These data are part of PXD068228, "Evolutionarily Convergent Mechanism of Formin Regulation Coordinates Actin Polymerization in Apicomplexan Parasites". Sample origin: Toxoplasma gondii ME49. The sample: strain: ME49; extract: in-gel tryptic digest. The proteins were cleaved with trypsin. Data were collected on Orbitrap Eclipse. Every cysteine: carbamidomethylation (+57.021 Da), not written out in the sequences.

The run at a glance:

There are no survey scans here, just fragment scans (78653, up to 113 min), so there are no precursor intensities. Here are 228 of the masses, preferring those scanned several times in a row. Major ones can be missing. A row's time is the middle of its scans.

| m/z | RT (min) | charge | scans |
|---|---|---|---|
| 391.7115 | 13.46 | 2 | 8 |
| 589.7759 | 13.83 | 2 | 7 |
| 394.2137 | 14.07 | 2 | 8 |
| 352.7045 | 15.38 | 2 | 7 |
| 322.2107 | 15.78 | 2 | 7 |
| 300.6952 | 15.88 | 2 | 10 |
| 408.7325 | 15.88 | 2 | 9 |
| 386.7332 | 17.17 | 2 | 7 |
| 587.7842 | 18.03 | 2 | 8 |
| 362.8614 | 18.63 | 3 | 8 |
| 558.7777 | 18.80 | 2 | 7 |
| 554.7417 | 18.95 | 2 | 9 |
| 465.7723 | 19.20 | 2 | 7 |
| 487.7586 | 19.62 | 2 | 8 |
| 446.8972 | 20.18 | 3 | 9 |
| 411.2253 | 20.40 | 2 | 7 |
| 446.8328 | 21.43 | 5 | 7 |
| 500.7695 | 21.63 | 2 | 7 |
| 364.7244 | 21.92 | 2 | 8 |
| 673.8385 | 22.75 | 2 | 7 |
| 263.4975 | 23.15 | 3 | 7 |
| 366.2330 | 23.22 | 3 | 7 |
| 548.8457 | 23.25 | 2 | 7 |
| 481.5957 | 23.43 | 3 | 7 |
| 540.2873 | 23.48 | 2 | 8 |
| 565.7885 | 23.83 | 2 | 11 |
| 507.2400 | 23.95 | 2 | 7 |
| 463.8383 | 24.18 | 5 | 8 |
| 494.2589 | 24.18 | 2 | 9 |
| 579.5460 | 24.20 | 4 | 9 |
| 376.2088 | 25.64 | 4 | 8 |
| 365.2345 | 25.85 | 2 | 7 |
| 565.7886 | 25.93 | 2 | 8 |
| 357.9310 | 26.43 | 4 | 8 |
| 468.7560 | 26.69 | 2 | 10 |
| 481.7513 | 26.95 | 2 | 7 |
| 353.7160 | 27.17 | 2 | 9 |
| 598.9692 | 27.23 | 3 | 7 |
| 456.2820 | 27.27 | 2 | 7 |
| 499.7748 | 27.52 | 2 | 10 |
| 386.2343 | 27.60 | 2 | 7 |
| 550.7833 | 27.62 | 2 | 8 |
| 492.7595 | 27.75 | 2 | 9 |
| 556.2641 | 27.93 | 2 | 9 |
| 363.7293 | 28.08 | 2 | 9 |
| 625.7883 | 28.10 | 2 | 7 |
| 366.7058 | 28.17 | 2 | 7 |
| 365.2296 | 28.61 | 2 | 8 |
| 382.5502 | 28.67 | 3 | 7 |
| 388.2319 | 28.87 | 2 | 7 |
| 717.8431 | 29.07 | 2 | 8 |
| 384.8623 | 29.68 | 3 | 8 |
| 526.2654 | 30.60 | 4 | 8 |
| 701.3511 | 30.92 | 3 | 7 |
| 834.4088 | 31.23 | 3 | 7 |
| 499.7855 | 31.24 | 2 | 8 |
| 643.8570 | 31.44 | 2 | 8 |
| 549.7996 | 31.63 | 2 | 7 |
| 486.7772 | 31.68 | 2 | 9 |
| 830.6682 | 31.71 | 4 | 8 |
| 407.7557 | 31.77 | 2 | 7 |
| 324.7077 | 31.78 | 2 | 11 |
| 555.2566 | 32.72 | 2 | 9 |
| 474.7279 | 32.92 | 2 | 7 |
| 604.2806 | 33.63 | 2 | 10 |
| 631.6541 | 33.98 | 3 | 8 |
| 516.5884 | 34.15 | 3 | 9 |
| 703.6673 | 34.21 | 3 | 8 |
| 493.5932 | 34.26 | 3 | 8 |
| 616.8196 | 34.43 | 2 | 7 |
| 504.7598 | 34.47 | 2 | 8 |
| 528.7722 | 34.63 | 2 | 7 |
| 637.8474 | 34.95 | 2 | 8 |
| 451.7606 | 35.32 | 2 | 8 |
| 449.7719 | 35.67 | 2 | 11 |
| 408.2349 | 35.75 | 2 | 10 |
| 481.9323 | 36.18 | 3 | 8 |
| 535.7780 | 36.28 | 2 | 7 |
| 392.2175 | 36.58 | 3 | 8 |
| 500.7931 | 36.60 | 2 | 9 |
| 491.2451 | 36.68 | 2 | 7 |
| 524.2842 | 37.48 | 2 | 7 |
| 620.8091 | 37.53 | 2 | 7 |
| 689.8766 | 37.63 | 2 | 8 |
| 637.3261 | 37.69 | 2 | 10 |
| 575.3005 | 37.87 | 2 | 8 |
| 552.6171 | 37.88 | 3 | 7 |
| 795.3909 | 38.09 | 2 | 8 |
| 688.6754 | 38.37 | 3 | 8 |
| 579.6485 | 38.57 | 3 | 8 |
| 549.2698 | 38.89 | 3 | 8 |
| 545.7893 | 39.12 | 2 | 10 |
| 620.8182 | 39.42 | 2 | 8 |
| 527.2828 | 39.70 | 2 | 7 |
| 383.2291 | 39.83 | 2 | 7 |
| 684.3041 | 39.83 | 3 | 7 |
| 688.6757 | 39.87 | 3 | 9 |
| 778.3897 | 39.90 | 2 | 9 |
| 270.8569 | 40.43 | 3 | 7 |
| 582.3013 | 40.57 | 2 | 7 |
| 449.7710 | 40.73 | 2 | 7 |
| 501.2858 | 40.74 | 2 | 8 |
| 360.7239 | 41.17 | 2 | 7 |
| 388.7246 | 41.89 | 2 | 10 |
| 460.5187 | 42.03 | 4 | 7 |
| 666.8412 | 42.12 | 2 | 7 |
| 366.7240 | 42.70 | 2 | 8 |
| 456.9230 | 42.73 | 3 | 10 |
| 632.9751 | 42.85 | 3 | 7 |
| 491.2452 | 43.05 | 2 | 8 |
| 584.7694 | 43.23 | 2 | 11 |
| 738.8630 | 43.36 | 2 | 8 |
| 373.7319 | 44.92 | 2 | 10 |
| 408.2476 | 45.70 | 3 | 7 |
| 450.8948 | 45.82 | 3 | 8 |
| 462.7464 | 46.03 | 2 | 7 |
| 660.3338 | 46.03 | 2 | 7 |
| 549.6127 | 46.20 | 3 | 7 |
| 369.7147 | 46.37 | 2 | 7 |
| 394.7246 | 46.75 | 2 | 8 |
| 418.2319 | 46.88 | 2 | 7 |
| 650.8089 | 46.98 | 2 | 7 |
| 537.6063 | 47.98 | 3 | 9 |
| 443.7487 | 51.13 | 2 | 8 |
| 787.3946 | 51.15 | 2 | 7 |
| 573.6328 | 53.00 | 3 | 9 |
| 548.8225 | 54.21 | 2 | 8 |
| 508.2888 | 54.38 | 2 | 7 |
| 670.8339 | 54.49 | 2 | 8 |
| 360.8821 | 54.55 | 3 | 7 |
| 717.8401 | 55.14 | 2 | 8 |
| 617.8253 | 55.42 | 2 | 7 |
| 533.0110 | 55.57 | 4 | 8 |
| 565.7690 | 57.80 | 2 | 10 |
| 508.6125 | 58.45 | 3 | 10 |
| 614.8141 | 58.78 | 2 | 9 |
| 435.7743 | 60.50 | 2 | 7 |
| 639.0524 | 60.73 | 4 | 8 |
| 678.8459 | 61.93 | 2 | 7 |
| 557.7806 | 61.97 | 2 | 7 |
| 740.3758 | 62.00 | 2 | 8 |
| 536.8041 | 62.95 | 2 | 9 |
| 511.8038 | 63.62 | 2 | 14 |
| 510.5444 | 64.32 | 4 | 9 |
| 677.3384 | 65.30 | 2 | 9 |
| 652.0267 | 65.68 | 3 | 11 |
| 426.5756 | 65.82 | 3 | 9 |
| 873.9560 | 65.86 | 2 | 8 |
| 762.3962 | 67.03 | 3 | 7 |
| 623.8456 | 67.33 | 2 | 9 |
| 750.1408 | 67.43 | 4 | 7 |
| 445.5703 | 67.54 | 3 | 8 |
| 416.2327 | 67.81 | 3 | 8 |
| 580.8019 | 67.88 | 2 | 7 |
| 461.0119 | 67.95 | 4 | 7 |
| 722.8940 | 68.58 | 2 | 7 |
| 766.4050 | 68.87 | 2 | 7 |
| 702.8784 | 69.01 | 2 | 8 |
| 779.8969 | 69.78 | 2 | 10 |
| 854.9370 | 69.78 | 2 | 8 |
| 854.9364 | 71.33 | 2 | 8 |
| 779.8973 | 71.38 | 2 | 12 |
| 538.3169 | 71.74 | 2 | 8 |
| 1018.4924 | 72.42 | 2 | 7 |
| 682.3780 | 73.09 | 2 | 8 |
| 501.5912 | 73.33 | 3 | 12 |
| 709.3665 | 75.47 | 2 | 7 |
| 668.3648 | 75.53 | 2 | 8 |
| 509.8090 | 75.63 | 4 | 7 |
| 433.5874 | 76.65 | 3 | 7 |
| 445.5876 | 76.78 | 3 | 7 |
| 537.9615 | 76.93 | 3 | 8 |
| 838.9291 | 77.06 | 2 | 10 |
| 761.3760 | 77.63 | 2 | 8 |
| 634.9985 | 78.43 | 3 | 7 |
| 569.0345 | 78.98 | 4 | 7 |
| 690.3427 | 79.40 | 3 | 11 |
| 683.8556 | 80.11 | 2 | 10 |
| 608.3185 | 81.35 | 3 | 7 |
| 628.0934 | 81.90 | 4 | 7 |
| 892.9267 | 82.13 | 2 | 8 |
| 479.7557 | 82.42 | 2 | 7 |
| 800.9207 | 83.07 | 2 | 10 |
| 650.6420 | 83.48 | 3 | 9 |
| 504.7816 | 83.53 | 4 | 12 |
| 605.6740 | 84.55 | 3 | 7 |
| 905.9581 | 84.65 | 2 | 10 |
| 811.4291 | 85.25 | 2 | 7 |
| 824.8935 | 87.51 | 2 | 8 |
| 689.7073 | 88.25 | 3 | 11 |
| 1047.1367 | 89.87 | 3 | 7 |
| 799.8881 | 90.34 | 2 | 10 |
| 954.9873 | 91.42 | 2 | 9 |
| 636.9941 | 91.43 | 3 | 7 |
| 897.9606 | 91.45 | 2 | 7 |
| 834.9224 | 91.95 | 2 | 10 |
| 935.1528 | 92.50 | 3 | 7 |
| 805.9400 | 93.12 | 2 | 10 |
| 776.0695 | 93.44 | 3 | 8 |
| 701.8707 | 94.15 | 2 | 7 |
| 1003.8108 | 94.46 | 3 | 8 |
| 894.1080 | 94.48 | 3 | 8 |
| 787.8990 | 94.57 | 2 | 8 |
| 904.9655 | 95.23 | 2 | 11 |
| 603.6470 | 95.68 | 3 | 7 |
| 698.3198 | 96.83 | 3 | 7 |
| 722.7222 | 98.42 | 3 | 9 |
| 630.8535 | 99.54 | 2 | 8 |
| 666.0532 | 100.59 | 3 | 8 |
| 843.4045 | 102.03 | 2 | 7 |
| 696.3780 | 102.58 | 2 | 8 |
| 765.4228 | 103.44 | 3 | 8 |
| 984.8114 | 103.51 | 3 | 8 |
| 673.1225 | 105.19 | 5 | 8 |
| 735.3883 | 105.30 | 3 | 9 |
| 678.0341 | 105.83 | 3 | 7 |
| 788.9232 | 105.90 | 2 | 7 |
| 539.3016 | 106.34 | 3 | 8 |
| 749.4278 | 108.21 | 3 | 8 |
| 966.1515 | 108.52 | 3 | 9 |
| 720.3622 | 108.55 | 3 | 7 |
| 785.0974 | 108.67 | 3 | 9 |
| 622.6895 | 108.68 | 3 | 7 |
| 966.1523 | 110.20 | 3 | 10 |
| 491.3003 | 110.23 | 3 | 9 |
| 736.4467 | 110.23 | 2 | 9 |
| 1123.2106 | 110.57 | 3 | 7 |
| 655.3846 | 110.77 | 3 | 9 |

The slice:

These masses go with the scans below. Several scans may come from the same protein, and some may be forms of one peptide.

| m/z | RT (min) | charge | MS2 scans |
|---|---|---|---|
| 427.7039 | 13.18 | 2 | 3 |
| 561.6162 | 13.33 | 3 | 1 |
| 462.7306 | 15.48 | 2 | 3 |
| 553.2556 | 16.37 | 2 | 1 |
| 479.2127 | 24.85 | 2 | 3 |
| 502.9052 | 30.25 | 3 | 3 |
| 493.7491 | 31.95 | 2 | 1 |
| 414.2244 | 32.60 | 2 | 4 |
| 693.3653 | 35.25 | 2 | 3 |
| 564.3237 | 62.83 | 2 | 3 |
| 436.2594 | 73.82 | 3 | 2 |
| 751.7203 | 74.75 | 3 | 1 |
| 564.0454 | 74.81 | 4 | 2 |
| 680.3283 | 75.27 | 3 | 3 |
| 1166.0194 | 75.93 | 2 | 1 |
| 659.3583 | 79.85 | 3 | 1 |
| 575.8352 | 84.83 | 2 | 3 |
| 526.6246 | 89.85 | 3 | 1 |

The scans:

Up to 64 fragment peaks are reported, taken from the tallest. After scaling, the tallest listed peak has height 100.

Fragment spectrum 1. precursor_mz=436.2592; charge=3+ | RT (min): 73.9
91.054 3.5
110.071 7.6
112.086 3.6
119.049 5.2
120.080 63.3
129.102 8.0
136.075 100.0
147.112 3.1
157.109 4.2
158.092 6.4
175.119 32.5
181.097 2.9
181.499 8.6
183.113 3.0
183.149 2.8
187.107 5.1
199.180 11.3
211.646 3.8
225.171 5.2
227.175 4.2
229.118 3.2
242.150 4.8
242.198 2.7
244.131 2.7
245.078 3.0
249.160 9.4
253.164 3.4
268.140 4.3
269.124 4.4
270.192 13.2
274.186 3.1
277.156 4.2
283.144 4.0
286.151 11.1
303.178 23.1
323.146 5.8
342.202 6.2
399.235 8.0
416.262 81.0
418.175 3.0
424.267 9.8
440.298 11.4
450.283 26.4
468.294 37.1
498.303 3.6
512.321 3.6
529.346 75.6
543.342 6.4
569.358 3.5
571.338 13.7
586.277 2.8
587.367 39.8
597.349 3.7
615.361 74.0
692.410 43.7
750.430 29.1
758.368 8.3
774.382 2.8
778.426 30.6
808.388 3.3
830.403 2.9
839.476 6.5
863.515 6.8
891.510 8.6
Best candidate: RLPTFYLLQR
Estimated confidence: 99%
Could also be: none close
From: Uncharacterized protein (TGME49_203290, S8GE72)
Explained peaks:
| m/z | ion |
|---|---|
| 136.075 | Y immonium |
| 416.262 | y3 |
| 529.346 | y4 |
| 615.361 | b5 |
| 120.080 | F immonium |
| 692.410 | y5 |
| 587.367 | a5 |
| 468.294 | b4 |
| 175.119 | y1 |
| 778.426 | b6 |
| 750.430 | a6 |
| 450.283 | b4-H2O |
| 303.178 | y2 |
| 270.192 | b2 |
| 440.298 | a4 |
| 199.180 | LL-CO internal |
| 286.151 | y2-NH3 |
| 249.160 | YL-CO internal |
| 891.510 | b7 |
| 399.235 | y3-NH3 |
| 863.515 | a7 |
| 839.476 | y6 |
| 158.092 | y1-NH3 |
| 242.150 | LQ internal |
| 227.175 | LL internal |
| 277.156 | YL internal |
| 157.109 | y1-H2O |
| 597.349 | b5-H2O |
| 512.321 | y4-NH3 |
| 112.086 | R-NH3 immonium |
| 253.164 | b2-NH3 |
| 242.198 | a2 |

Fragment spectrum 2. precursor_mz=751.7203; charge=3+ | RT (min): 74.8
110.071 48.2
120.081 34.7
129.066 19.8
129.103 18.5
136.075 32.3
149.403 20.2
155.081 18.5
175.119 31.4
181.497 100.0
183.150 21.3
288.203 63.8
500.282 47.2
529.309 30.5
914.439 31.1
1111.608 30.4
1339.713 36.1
Best candidate: RPLVCVLDTGIDYNHPDLR
Estimated confidence: 90%
Could also be: none close
From: subtilisin (SUB1, S8F5S3)
Explained peaks:
| m/z | ion |
|---|---|
| 288.203 | y2 |
| 110.071 | H immonium |
| 500.282 | y4 |
| 1339.713 | b12 |
| 136.075 | Y immonium |
| 175.119 | y1 |
| 914.439 | y7 |
| 1111.608 | b10 |

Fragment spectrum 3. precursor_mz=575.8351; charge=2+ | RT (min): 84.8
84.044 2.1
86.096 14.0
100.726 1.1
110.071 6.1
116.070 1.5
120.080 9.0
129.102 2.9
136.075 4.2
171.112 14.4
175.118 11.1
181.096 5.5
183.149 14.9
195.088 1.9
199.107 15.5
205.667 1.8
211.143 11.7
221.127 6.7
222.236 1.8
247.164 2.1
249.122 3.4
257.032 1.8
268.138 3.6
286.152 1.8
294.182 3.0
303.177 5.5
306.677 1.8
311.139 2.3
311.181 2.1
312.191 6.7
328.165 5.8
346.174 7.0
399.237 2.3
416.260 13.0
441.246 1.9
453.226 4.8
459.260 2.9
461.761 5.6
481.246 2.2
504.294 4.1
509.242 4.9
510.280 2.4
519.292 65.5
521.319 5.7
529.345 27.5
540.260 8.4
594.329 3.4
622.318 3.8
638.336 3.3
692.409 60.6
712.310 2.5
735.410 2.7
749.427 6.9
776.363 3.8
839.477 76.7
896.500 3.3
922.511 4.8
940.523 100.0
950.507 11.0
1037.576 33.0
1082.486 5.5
Relative to scan 1, the neutral mass is about 156.10 Da lighter. The peaks in common include scan 1's y1, y2, y3, y4, y5 and y6. Shifted by that mass: that scan's b4 to 312.191 (b3 here), b5 to 459.260 (b4 here), b6 to 622.318 (b5 here), b7 to 735.410 (b6 here).
Best candidate: LPTFYLLQR
Estimated confidence: 99%
Could also be: none close
From: Uncharacterized protein (TGME49_203290, S8GE72)
Explained peaks:
| m/z | ion |
|---|---|
| 940.523 | y7 |
| 839.477 | y6 |
| 519.292 | y8++ |
| 692.409 | y5 |
| 1037.576 | y8 |
| 529.345 | y4 |
| 199.107 | PT internal |
| 183.149 | a2 |
| 171.112 | PT-CO internal |
| 86.096 | L/I immonium |
| 416.260 | y3 |
| 211.143 | b2 |
| 175.118 | y1 |
| 120.080 | F immonium |
| 346.174 | PTF internal |
| 221.127 | TF-CO internal |
| 312.191 | b3 |
| 328.165 | PTF-H2O internal |
| 461.761 | y7-H2O++ |
| 303.177 | y2 |
| 181.096 | PT-H2O internal |
| 509.242 | PTFY internal |
| 922.511 | y7-H2O |
| 136.075 | Y immonium |
| 622.318 | b5 |
| 249.122 | TF internal |
| 594.329 | a5 |
| 294.182 | b3-H2O |
| 459.260 | b4 |
| 735.410 | b6 |
| 311.139 | FY internal |
| 399.237 | y3-NH3 |
| 84.044 | Q-NH3 immonium |
| 441.246 | b4-H2O |
| 286.152 | y2-NH3 |

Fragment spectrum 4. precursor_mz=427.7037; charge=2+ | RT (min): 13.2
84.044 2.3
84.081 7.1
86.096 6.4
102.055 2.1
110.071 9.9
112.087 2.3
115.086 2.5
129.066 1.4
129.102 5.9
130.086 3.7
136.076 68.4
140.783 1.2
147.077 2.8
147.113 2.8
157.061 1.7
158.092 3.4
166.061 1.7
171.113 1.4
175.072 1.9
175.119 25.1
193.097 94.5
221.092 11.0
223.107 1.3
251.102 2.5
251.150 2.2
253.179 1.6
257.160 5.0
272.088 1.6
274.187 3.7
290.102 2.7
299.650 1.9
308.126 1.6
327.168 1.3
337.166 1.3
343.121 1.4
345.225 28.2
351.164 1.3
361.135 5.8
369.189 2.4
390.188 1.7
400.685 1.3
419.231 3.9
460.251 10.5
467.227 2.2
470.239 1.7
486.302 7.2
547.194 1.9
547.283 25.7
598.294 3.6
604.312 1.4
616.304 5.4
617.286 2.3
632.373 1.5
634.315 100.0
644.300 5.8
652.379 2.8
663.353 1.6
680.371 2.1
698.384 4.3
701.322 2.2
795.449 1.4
Best candidate: GYSSDAVR
Estimated confidence: 99%
Could also be: none close
From: subtilisin (SUB1, S8F5S3)
Explained peaks:
| m/z | ion |
|---|---|
| 634.315 | y6 |
| 193.097 | a2 |
| 136.076 | Y immonium |
| 345.225 | y3 |
| 547.283 | y5 |
| 175.119 | y1 |
| 221.092 | b2 |
| 460.251 | y4 |
| 361.135 | SSDA internal |
| 616.304 | y6-H2O |
| 257.160 | y2-NH3 |
| 274.187 | y2 |
| 158.092 | y1-NH3 |
| 147.077 | SS-CO internal |
| 251.102 | YS internal |
| 617.286 | y6-NH3 |
| 112.087 | R-NH3 immonium |
| 175.072 | SS internal |
| 157.061 | SS-H2O internal |
| 390.188 | y7-H2O++ |
| 308.126 | b3 |
| 171.113 | AV internal |
| 223.107 | YS-CO internal |

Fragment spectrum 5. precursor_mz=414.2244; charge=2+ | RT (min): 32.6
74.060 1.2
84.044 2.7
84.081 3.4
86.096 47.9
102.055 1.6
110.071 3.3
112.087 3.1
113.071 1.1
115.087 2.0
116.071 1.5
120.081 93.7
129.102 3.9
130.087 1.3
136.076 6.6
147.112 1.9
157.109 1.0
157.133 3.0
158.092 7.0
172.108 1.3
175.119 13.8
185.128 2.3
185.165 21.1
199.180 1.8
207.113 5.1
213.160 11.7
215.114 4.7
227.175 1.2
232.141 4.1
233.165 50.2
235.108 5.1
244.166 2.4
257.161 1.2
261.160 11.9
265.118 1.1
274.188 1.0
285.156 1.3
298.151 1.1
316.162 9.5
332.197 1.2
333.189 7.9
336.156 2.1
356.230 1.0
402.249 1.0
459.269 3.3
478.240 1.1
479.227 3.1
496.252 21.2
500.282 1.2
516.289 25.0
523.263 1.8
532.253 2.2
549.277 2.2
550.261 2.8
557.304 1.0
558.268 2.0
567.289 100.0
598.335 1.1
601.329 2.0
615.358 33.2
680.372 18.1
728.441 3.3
Best candidate: FLAYTGR
Estimated confidence: 99%
Could also be: none close
From: subtilisin (SUB1, S8F5S3)
Explained peaks:
| m/z | ion |
|---|---|
| 567.289 | y5 |
| 120.081 | F immonium |
| 233.165 | a2 |
| 86.096 | L/I immonium |
| 496.252 | y4 |
| 680.372 | y6 |
| 175.119 | y1 |
| 261.160 | b2 |
| 316.162 | y3-NH3 |
| 333.189 | y3 |
| 158.092 | y1-NH3 |
| 136.076 | Y immonium |
| 207.113 | AY-CO internal |
| 235.108 | AY internal |
| 215.114 | y2-NH3 |
| 232.141 | y2 |
| 112.087 | R-NH3 immonium |
| 479.227 | y4-NH3 |
| 157.133 | LA-CO internal |
| 550.261 | y5-NH3 |
| 185.128 | LA internal |
| 549.277 | y5-H2O |
| 336.156 | AYT internal |
| 332.197 | b3 |
| 74.060 | T immonium |
| 265.118 | YT internal |
| 478.240 | y4-H2O |
| 157.109 | y1-H2O |

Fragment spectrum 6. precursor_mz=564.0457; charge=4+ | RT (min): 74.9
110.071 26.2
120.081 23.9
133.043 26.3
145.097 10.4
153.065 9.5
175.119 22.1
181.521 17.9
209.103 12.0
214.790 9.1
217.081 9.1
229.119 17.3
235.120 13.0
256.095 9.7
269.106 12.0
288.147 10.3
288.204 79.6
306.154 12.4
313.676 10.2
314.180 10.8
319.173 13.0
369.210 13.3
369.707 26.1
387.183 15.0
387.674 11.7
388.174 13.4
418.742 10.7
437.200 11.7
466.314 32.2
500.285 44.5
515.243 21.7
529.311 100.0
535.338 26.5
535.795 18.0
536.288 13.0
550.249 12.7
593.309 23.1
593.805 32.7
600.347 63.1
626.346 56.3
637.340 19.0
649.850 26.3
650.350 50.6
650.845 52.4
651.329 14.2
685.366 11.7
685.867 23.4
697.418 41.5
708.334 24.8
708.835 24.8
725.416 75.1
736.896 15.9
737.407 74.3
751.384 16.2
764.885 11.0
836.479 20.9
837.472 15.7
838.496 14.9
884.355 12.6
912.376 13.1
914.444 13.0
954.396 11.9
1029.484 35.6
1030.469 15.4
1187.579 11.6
The same neutral mass as scan 2, at another charge and at about the same time. Recurring here: scan 2's y1, y2, y4 and y7.
Best candidate: RPLVCVLDTGIDYNHPDLR
Estimated confidence: 90%
Could also be: none close
From: subtilisin (SUB1, S8F5S3)
Explained peaks:
| m/z | ion |
|---|---|
| 288.204 | y2 |
| 725.416 | b6 |
| 626.346 | b5 |
| 500.285 | y4 |
| 697.418 | a6 |
| 1029.484 | y8 |
| 466.314 | b4 |
| 133.043 | C(cam) immonium |
| 110.071 | H immonium |
| 708.835 | y12++ isotope |
| 708.334 | y12++ |
| 175.119 | y1 |
| 515.243 | y8++ |
| 637.340 | y5 |
| 751.384 | y6 |
| 838.496 | b7 |
| 319.173 | y5++ |
| 914.444 | y7 |
| 764.885 | y13++ |
| 313.676 | b5++ |

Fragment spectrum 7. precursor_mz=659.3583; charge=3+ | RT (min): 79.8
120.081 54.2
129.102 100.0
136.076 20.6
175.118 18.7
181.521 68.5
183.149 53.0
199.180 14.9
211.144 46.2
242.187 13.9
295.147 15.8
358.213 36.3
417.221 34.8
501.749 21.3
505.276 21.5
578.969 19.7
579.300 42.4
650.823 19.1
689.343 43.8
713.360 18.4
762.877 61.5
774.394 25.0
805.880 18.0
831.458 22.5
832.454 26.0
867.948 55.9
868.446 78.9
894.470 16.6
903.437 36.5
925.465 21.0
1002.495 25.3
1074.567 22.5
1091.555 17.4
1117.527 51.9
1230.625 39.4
Best candidate: KLPLFFIDVEDNKGQGR
Estimated confidence: 99%
Could also be: none close
From: Uncharacterized protein (TGME49_203290, S8GE72)
Explained peaks:
| m/z | ion |
|---|---|
| 868.446 | y15++ isotope |
| 762.877 | y13++ |
| 867.948 | y15++ |
| 120.081 | F immonium |
| 183.149 | LP-CO internal |
| 1117.527 | y10 |
| 211.144 | LP internal |
| 689.343 | y12++ |
| 1230.625 | y11 |
| 903.437 | y8 |
| 358.213 | PLF internal |
| 417.221 | y4 |
| 1002.495 | y9 |
| 774.394 | y7 |
| 501.749 | y9++ |
| 578.969 | y15+++ |
| 175.118 | y1 |
| 295.147 | FF internal |
| 242.187 | b2 |

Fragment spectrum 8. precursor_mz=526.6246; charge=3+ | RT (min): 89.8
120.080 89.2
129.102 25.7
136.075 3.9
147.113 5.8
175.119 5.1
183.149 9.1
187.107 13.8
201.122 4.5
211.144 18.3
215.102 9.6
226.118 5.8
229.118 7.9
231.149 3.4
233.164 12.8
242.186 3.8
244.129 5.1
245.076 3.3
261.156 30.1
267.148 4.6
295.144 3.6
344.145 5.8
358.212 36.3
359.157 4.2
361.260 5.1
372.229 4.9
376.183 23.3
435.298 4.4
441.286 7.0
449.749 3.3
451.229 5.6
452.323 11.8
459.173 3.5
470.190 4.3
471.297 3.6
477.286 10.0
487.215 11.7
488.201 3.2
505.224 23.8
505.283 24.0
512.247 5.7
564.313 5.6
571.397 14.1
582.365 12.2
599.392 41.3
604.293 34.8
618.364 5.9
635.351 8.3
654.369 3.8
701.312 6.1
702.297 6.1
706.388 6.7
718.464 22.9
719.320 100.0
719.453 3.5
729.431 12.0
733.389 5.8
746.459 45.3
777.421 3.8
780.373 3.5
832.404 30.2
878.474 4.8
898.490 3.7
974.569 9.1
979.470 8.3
Against scan 7, this peptide measures about 398.20 Da lighter. Recurring here: scan 7's b2. Shifted by that mass: scan 7's y7 to 376.183 (y3 here), y8 to 505.224 (y4 here), y9 to 604.293 (y5 here), y10 to 719.320 (y6 here), y11 to 832.404 (y7 here).
Best candidate: KLPLFFIDVEDNK
Estimated confidence: 99%
Could also be: none close
From: Uncharacterized protein (TGME49_203290, S8GE72)
Explained peaks:
| m/z | ion |
|---|---|
| 719.320 | y6 |
| 120.080 | F immonium |
| 746.459 | b6 |
| 599.392 | b5 |
| 358.212 | PLF internal |
| 604.293 | y5 |
| 832.404 | y7 |
| 261.156 | y2 |
| 129.102 | y1-H2O |
| 505.283 | PLFF internal |
| 505.224 | y4 |
| 376.183 | y3 |
| 718.464 | a6 |
| 211.144 | LP internal |
| 571.397 | a5 |
| 187.107 | DV-CO internal |
| 582.365 | b5-NH3 |
| 729.431 | b6-NH3 |
| 452.323 | b4 |
| 487.215 | y4-H2O |
| 215.102 | DV internal |
| 974.569 | b8 |
| 183.149 | LP-CO internal |
| 979.470 | y8 |
| 229.118 | ID internal |
| 702.297 | y6-NH3 |
| 701.312 | y6-H2O |
| 618.364 | PLFFI internal |
| 344.145 | DVE internal |
| 733.389 | PLFFID internal |
| 147.113 | y1 |
| 244.129 | y2-NH3 |
| 267.148 | FF-CO internal |
| 201.122 | ID-CO internal |
| 435.298 | b4-NH3 |
| 359.157 | y3-NH3 |
| 242.186 | b2 |
| 471.297 | LPLF internal |
| 295.144 | FF internal |
| 459.173 | DVED internal |
| 245.076 | ED internal |
| 488.201 | y4-NH3 |

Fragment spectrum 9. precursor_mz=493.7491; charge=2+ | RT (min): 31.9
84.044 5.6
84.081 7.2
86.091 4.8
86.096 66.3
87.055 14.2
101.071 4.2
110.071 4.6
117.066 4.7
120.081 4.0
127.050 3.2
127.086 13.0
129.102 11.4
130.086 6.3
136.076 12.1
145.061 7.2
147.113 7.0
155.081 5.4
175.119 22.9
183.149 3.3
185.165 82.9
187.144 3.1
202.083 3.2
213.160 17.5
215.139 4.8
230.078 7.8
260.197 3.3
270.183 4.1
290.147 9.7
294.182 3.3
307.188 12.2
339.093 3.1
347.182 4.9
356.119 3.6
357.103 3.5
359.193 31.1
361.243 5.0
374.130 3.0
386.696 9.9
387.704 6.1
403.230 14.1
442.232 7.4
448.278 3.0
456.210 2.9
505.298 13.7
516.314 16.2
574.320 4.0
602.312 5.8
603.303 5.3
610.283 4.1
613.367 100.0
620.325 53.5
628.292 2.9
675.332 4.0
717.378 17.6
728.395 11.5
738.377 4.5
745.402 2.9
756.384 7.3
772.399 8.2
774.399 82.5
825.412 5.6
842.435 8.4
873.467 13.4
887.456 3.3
Best candidate: GSNDPLLDR
Estimated confidence: 99%
Could also be: none close
From: subtilisin (SUB1, S8F5S3)
Explained peaks:
| m/z | ion |
|---|---|
| 613.367 | y5 |
| 86.096 | L/I immonium |
| 175.119 | y1 |
| 516.314 | y4 |
| 87.055 | N immonium |
| 403.230 | y3 |
| 307.188 | y5++ |
| 728.395 | y6 |
| 290.147 | y2 |
| 842.435 | y7 |
| 145.061 | b2 |
| 825.412 | y7-NH3 |
| 117.066 | a2 |
| 356.119 | b4-H2O |
| 357.103 | b4-NH3 |
| 127.050 | b2-H2O |
| 374.130 | b4 |

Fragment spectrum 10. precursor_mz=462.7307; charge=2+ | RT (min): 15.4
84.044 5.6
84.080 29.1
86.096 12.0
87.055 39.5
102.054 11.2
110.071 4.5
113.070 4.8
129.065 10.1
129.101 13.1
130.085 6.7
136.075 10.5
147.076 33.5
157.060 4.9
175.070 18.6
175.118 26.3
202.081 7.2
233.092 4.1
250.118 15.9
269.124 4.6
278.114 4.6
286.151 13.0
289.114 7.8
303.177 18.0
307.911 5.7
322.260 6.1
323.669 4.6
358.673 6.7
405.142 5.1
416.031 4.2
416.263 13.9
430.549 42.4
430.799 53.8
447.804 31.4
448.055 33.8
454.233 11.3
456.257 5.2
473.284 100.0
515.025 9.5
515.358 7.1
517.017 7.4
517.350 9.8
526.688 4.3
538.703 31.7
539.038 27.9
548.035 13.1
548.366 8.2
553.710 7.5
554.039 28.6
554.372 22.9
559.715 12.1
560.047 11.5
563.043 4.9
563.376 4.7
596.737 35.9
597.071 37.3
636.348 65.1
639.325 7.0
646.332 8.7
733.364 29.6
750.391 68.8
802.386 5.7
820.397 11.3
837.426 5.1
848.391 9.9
Best candidate: SSNYGIQR
Estimated confidence: 99%
Could also be: none close
From: subtilisin (SUB1, S8F5S3)
Explained peaks:
| m/z | ion |
|---|---|
| 473.284 | y4 |
| 750.391 | y6 |
| 636.348 | y5 |
| 87.055 | N immonium |
| 147.076 | a2 |
| 733.364 | y6-NH3 |
| 175.118 | y1 |
| 175.070 | b2 |
| 303.177 | y2 |
| 416.263 | y3 |
| 286.151 | y2-NH3 |
| 86.096 | L/I immonium |
| 820.397 | y7-NH3 |
| 136.075 | Y immonium |
| 289.114 | b3 |
| 84.044 | Q-NH3 immonium |
| 456.257 | y4-NH3 |
| 837.426 | y7 |
| 157.060 | b2-H2O |

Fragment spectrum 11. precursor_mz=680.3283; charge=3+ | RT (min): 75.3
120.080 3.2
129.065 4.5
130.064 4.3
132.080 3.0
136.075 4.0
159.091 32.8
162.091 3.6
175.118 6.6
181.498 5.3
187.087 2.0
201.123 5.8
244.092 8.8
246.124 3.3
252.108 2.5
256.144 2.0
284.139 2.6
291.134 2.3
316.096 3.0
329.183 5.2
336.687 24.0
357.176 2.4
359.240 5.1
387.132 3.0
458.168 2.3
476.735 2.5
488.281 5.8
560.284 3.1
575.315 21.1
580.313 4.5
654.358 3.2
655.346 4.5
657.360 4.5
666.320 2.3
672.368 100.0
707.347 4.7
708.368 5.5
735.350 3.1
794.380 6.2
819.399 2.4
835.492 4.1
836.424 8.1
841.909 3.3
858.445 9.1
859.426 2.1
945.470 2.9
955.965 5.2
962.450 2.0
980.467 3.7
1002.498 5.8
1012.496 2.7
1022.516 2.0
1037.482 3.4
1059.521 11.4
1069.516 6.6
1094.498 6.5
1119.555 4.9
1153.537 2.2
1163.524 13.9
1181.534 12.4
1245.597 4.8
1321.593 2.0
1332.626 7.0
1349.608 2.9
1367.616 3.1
Best candidate: GADIVNHSWGGSWPSEALR
Estimated confidence: 99%
Could also be: none close
From: subtilisin (SUB1, S8F5S3)
Explained peaks:
| m/z | ion |
|---|---|
| 672.368 | y6 |
| 159.091 | W immonium |
| 336.687 | y6++ |
| 575.315 | y5 |
| 1163.524 | b12-H2O |
| 1181.534 | b12 |
| 1059.521 | y10 |
| 858.445 | y7 |
| 244.092 | b3 |
| 1332.626 | y12 |
| 175.118 | y1 |
| 1094.498 | b11 |
| 794.380 | b8 |
| 488.281 | y4 |
| 1002.498 | y9 |
| 329.183 | a4 |
| 955.965 | y17++ |
| 359.240 | y3 |
| 1245.597 | y11 |
| 707.347 | b7 |
| 655.346 | y6-NH3 |
| 129.065 | b2 |
| 980.467 | b9 |
| 1037.482 | b10 |
| 841.909 | y15++ |
| 654.358 | y6-H2O |
| 1367.616 | b13 |
| 735.350 | y13++ |
| 1349.608 | b13-H2O |
| 945.470 | y8 |
| 284.139 | WP internal |
| 252.108 | NH internal |
| 357.176 | b4 |
| 1153.537 | a12 |
| 256.144 | WP-CO internal |
| 962.450 | b9-H2O |

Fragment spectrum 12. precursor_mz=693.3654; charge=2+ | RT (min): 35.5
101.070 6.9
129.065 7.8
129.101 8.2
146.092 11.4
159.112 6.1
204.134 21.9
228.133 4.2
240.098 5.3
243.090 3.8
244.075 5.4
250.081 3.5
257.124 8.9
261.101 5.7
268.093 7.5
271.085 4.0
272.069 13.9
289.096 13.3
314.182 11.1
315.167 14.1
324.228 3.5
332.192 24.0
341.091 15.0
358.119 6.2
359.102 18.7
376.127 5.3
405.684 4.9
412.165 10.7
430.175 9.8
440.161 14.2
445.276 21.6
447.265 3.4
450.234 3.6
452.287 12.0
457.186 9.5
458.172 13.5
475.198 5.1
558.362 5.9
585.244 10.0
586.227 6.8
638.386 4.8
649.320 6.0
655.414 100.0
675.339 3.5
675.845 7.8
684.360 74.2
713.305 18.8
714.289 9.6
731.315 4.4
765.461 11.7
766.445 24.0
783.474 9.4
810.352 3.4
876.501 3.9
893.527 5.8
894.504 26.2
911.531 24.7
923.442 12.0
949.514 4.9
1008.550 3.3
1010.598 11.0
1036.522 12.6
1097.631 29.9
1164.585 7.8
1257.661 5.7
Best candidate: QCSVQQPLLQGK
Estimated confidence: 99%
Could also be: none close
From: subtilisin (SUB1, S8F5S3)
Explained peaks:
| m/z | ion |
|---|---|
| 655.414 | y6 |
| 684.360 | p-H2O++ |
| 1097.631 | y10 |
| 894.504 | y8-NH3 |
| 911.531 | y8 |
| 332.192 | y3 |
| 766.445 | y7-NH3 |
| 204.134 | y2 |
| 445.276 | y4 |
| 713.305 | b6-H2O |
| 359.102 | b3-NH3 |
| 315.167 | y3-NH3 |
| 272.069 | b2-NH3 |
| 458.172 | b4-NH3 |
| 289.096 | b2 |
| 1036.522 | b9-H2O |
| 452.287 | QPLL internal |
| 923.442 | b8-H2O |
| 314.182 | y3-H2O |
| 1010.598 | y9 |
| 585.244 | b5-H2O |
| 714.289 | b6-NH3 |
| 457.186 | b4-H2O |
| 783.474 | y7 |
| 257.124 | QQ internal |
| 129.101 | y1-H2O |
| 1164.585 | b10-H2O |
| 101.070 | a1 |
| 586.227 | b5-NH3 |
| 358.119 | b3-H2O |
| 558.362 | y5 |
| 261.101 | a2 |
| 1257.661 | y11 |
| 376.127 | b3 |
| 475.198 | b4 |
| 638.386 | y6-NH3 |
| 731.315 | b6 |
| 228.133 | VQ internal |
| 271.085 | b2-H2O |
| 324.228 | PLL internal |
| 810.352 | b7-H2O |

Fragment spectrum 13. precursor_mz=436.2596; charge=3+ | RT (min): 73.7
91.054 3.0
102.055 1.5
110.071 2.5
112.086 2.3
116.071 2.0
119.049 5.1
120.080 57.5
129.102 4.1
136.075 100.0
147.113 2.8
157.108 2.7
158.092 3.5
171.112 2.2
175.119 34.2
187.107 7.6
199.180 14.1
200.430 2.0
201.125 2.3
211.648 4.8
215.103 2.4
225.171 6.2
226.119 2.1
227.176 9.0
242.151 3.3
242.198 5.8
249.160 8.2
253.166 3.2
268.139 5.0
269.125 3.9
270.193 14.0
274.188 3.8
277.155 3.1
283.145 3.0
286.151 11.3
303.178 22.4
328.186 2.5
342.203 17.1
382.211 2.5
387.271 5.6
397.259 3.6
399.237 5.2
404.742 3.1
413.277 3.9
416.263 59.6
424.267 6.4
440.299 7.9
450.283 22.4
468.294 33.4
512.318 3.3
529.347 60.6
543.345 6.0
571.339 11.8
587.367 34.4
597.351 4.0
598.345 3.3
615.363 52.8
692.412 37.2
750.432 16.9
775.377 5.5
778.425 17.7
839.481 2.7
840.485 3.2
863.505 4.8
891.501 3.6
The same precursor as scan 1 and at about the same time. Recurring here: scan 1's b5, b6, y1, y2, y3, y4, y5 and y6.
Best candidate: RLPTFYLLQR
Estimated confidence: 99%
Could also be: none close
From: Uncharacterized protein (TGME49_203290, S8GE72)
Explained peaks:
| m/z | ion |
|---|---|
| 136.075 | Y immonium |
| 529.347 | y4 |
| 416.263 | y3 |
| 120.080 | F immonium |
| 615.363 | b5 |
| 692.412 | y5 |
| 587.367 | a5 |
| 175.119 | y1 |
| 468.294 | b4 |
| 303.178 | y2 |
| 450.283 | b4-H2O |
| 778.425 | b6 |
| 750.432 | a6 |
| 199.180 | LL-CO internal |
| 270.193 | b2 |
| 286.151 | y2-NH3 |
| 227.176 | LL internal |
| 249.160 | YL-CO internal |
| 440.299 | a4 |
| 242.198 | a2 |
| 399.237 | y3-NH3 |
| 597.351 | b5-H2O |
| 158.092 | y1-NH3 |
| 242.151 | LQ internal |
| 512.318 | y4-NH3 |
| 253.166 | b2-NH3 |
| 277.155 | YL internal |
| 839.481 | y6 |
| 157.108 | y1-H2O |
| 112.086 | R-NH3 immonium |

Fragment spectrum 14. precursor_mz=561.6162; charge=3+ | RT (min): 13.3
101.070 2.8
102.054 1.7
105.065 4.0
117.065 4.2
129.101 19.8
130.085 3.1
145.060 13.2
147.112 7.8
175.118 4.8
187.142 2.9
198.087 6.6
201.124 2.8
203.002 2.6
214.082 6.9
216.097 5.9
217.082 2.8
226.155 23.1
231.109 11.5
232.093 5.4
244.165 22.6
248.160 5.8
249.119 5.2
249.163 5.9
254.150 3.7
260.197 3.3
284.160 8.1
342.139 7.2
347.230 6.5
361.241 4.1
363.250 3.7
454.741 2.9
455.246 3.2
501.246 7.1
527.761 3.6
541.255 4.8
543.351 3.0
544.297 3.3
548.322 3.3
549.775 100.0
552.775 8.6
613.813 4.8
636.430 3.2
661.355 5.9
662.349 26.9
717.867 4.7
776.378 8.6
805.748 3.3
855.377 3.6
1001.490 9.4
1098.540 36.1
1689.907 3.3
Best candidate: SGSQPKPPQDNTTTPK
Estimated confidence: 99%
Could also be: none close
From: subtilisin (SUB1, S8F5S3)
Explained peaks:
| m/z | ion |
|---|---|
| 549.775 | y10++ |
| 1098.540 | y10 |
| 662.349 | y12++ |
| 226.155 | y2-H2O |
| 244.165 | y2 |
| 129.101 | y1-H2O |
| 145.060 | b2 |
| 1001.490 | y9 |
| 776.378 | y7 |
| 147.112 | y1 |
| 342.139 | b4-H2O |
| 501.246 | y9++ |
| 214.082 | b3-H2O |
| 198.087 | SQ-H2O internal |
| 661.355 | y6 |
| 216.097 | SQ internal |
| 232.093 | b3 |
| 541.255 | y10-NH3++ |
| 717.867 | y13-NH3++ |
| 117.065 | a2 |
| 548.322 | PKPPQ internal |
| 130.085 | y1-NH3 |
| 101.070 | Q immonium |

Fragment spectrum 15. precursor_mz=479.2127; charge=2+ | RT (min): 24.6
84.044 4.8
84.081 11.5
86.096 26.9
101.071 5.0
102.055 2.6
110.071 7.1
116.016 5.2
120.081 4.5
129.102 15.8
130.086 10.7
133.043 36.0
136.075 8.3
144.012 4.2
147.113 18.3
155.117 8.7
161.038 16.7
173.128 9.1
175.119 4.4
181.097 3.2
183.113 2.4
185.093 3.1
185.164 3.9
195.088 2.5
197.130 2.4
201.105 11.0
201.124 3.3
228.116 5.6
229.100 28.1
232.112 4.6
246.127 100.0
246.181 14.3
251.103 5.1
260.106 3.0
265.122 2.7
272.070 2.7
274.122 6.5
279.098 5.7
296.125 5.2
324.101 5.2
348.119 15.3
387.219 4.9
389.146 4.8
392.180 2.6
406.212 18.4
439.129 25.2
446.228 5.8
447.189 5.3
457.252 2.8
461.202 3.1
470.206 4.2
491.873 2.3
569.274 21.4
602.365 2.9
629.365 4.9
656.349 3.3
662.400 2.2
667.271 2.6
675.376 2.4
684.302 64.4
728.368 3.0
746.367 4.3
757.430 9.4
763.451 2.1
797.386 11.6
Best candidate: CIDYCVK
Estimated confidence: 99%
Could also be: none close
From: subtilisin (SUB1, S8F5S3)
Explained peaks:
| m/z | ion |
|---|---|
| 246.127 | a2 |
| 684.302 | y5 |
| 133.043 | a1 |
| 86.096 | L/I immonium |
| 439.129 | DYC internal |
| 569.274 | y4 |
| 406.212 | y3 |
| 147.113 | y1 |
| 129.102 | y1-H2O |
| 246.181 | y2 |
| 797.386 | y6 |
| 84.081 | K-NH3 immonium |
| 130.086 | y1-NH3 |
| 136.075 | Y immonium |
| 274.122 | b2 |
| 279.098 | DY internal |
| 324.101 | YC internal |
| 251.103 | DY-CO internal |
| 389.146 | b3 |
| 232.112 | CV-CO internal |
| 470.206 | p-H2O++ |
| 260.106 | CV internal |
| 667.271 | y5-NH3 |
| 392.180 | IDY internal |

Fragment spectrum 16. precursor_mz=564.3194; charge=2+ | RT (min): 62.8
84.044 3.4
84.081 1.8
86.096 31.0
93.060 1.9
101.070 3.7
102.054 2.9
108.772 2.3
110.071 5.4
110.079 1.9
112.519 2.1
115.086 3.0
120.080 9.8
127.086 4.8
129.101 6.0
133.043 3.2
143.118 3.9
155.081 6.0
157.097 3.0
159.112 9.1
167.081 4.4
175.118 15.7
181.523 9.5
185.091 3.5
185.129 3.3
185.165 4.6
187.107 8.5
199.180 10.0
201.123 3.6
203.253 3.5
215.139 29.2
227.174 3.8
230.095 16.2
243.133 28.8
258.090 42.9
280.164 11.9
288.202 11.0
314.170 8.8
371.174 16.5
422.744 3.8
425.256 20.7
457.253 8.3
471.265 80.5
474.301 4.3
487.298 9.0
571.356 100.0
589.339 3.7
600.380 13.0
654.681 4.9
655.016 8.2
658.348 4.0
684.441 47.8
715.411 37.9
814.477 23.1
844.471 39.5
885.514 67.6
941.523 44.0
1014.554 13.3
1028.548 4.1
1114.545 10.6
Best candidate: unknown
A peptide near this m/z would explain some peaks: LEAVDIQAIR, 2+, precursor 564.32. Ions: y1 175.118, b2 243.133, y2 288.202, b3 314.170, y4 487.298, y5 600.380, y6 715.411, y7 814.477, y8 885.514, y9 1014.554

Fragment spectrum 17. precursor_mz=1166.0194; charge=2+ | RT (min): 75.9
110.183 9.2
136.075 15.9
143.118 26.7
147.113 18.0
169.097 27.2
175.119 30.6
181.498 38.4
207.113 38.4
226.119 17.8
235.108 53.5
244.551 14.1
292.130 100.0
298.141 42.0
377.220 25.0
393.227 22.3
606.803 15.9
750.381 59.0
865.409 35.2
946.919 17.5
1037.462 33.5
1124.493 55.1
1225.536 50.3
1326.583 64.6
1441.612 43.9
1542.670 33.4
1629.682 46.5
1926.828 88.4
Best candidate: AYGIPAESTDTTSGDDVEEAFR
Estimated confidence: 99%
Could also be: none close
From: Uncharacterized protein (TGME49_203290, S8GE72)
Explained peaks:
| m/z | ion |
|---|---|
| 292.130 | b3 |
| 1926.828 | y18 |
| 1326.583 | y12 |
| 750.381 | y6 |
| 1124.493 | y10 |
| 235.108 | b2 |
| 1225.536 | y11 |
| 1629.682 | y15 |
| 1441.612 | y13 |
| 298.141 | PAE internal |
| 207.113 | a2 |
| 865.409 | y7 |
| 1037.462 | y9 |
| 1542.670 | y14 |
| 175.119 | y1 |
| 169.097 | PA internal |
| 393.227 | y3 |
| 136.075 | Y immonium |

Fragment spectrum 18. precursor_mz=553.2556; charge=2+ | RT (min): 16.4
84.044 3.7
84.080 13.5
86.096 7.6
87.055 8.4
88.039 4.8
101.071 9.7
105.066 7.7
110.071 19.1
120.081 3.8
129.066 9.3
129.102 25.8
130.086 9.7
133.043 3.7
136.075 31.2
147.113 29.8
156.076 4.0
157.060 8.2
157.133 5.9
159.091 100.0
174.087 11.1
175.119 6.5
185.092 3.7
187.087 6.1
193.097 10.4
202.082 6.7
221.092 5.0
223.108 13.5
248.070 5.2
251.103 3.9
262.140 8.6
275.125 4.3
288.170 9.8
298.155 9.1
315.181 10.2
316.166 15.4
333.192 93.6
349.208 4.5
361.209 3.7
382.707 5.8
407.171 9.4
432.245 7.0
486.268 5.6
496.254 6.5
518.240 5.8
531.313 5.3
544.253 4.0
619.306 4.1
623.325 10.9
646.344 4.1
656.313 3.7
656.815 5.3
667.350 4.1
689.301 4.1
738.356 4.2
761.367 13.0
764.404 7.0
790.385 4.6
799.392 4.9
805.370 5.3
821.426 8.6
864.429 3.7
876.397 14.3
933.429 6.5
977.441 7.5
Best candidate: GATDDDVAVDK
Estimated confidence: 99%
Could also be: none close
From: Uncharacterized protein (TGME49_203290, S8GE72)
Explained peaks:
| m/z | ion |
|---|---|
| 147.113 | y1 |
| 129.102 | y1-H2O |
| 876.397 | y8 |
| 84.080 | K-NH3 immonium |
| 761.367 | y7 |
| 130.086 | y1-NH3 |
| 101.071 | a2 |
| 129.066 | b2 |
| 262.140 | y2 |
| 977.441 | y9 |
| 432.245 | y4 |
| 531.313 | y5 |
| 88.039 | D immonium |
| 646.344 | y6 |
| 544.253 | p-H2O++ |
| 361.209 | y3 |

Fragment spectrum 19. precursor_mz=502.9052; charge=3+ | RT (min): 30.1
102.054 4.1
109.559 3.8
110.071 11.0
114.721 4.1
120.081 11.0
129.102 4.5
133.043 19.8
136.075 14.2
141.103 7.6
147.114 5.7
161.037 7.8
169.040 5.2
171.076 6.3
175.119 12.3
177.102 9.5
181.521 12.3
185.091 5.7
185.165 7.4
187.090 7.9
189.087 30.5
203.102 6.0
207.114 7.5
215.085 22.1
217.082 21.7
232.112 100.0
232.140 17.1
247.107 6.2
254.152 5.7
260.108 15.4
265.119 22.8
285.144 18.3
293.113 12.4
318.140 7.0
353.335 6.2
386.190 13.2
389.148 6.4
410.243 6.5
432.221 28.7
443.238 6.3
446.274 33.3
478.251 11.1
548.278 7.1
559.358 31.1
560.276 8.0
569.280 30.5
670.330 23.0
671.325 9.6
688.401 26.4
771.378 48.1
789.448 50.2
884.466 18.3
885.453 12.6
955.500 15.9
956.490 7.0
Best candidate: CVEYALTTHAEGR
Estimated confidence: 99%
Could also be: none close
From: subtilisin (SUB1, S8F5S3)
Explained peaks:
| m/z | ion |
|---|---|
| 232.112 | a2 |
| 771.378 | y7 |
| 569.280 | y5 |
| 432.221 | y4 |
| 670.330 | y6 |
| 265.119 | EY-CO internal |
| 133.043 | a1 |
| 285.144 | y5++ |
| 884.466 | y8 |
| 232.140 | y2 |
| 955.500 | y9 |
| 260.108 | b2 |
| 136.075 | Y immonium |
| 386.190 | y7++ |
| 293.113 | EY internal |
| 175.119 | y1 |
| 478.251 | y9++ |
| 110.071 | H immonium |
| 389.148 | b3 |
| 203.102 | TT internal |
| 185.091 | TT-H2O internal |
| 102.054 | E immonium |

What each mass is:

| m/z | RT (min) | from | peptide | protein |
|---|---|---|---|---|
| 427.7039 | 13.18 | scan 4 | GYSSDAVR | SUB1 |
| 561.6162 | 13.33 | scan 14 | SGSQPKPPQDNTTTPK | SUB1 |
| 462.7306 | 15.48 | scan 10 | SSNYGIQR | SUB1 |
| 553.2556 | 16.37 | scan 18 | GATDDDVAVDK | Uncharacterized protein (S8GE72) |
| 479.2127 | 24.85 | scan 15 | CIDYCVK | SUB1 |
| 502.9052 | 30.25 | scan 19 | CVEYALTTHAEGR | SUB1 |
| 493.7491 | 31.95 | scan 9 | GSNDPLLDR | SUB1 |
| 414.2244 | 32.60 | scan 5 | FLAYTGR | SUB1 |
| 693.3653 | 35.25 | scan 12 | QCSVQQPLLQGK | SUB1 |
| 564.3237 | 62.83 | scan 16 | unknown | - |
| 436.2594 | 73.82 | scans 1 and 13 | RLPTFYLLQR | Uncharacterized protein (S8GE72) |
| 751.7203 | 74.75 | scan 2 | RPLVCVLDTGIDYNHPDLR | SUB1 |
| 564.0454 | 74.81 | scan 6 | RPLVCVLDTGIDYNHPDLR | SUB1 |
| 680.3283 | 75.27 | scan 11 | GADIVNHSWGGSWPSEALR | SUB1 |
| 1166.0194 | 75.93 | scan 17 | AYGIPAESTDTTSGDDVEEAFR | Uncharacterized protein (S8GE72) |
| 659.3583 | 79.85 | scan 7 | KLPLFFIDVEDNKGQGR | Uncharacterized protein (S8GE72) |
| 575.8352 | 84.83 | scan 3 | LPTFYLLQR | Uncharacterized protein (S8GE72) |
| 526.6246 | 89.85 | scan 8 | KLPLFFIDVEDNK | Uncharacterized protein (S8GE72) |

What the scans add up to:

- Scans 1, 3, 7, 8, 13, 17 and 18: 6 peptides of Uncharacterized protein (TGME49_203290, S8GE72). These scans cover residues 142-163, 180-196, 201-211 and 300-309 of its 330 residues.
- Scans 2, 4, 5, 6, 9, 10, 11, 12, 14, 15 and 19: 10 peptides of subtilisin (SUB1, S8F5S3). These scans cover residues 216-224, 251-269, 346-367, 369-387, 451-458, 520-531, 543-555 and 672-687 of its 761 residues.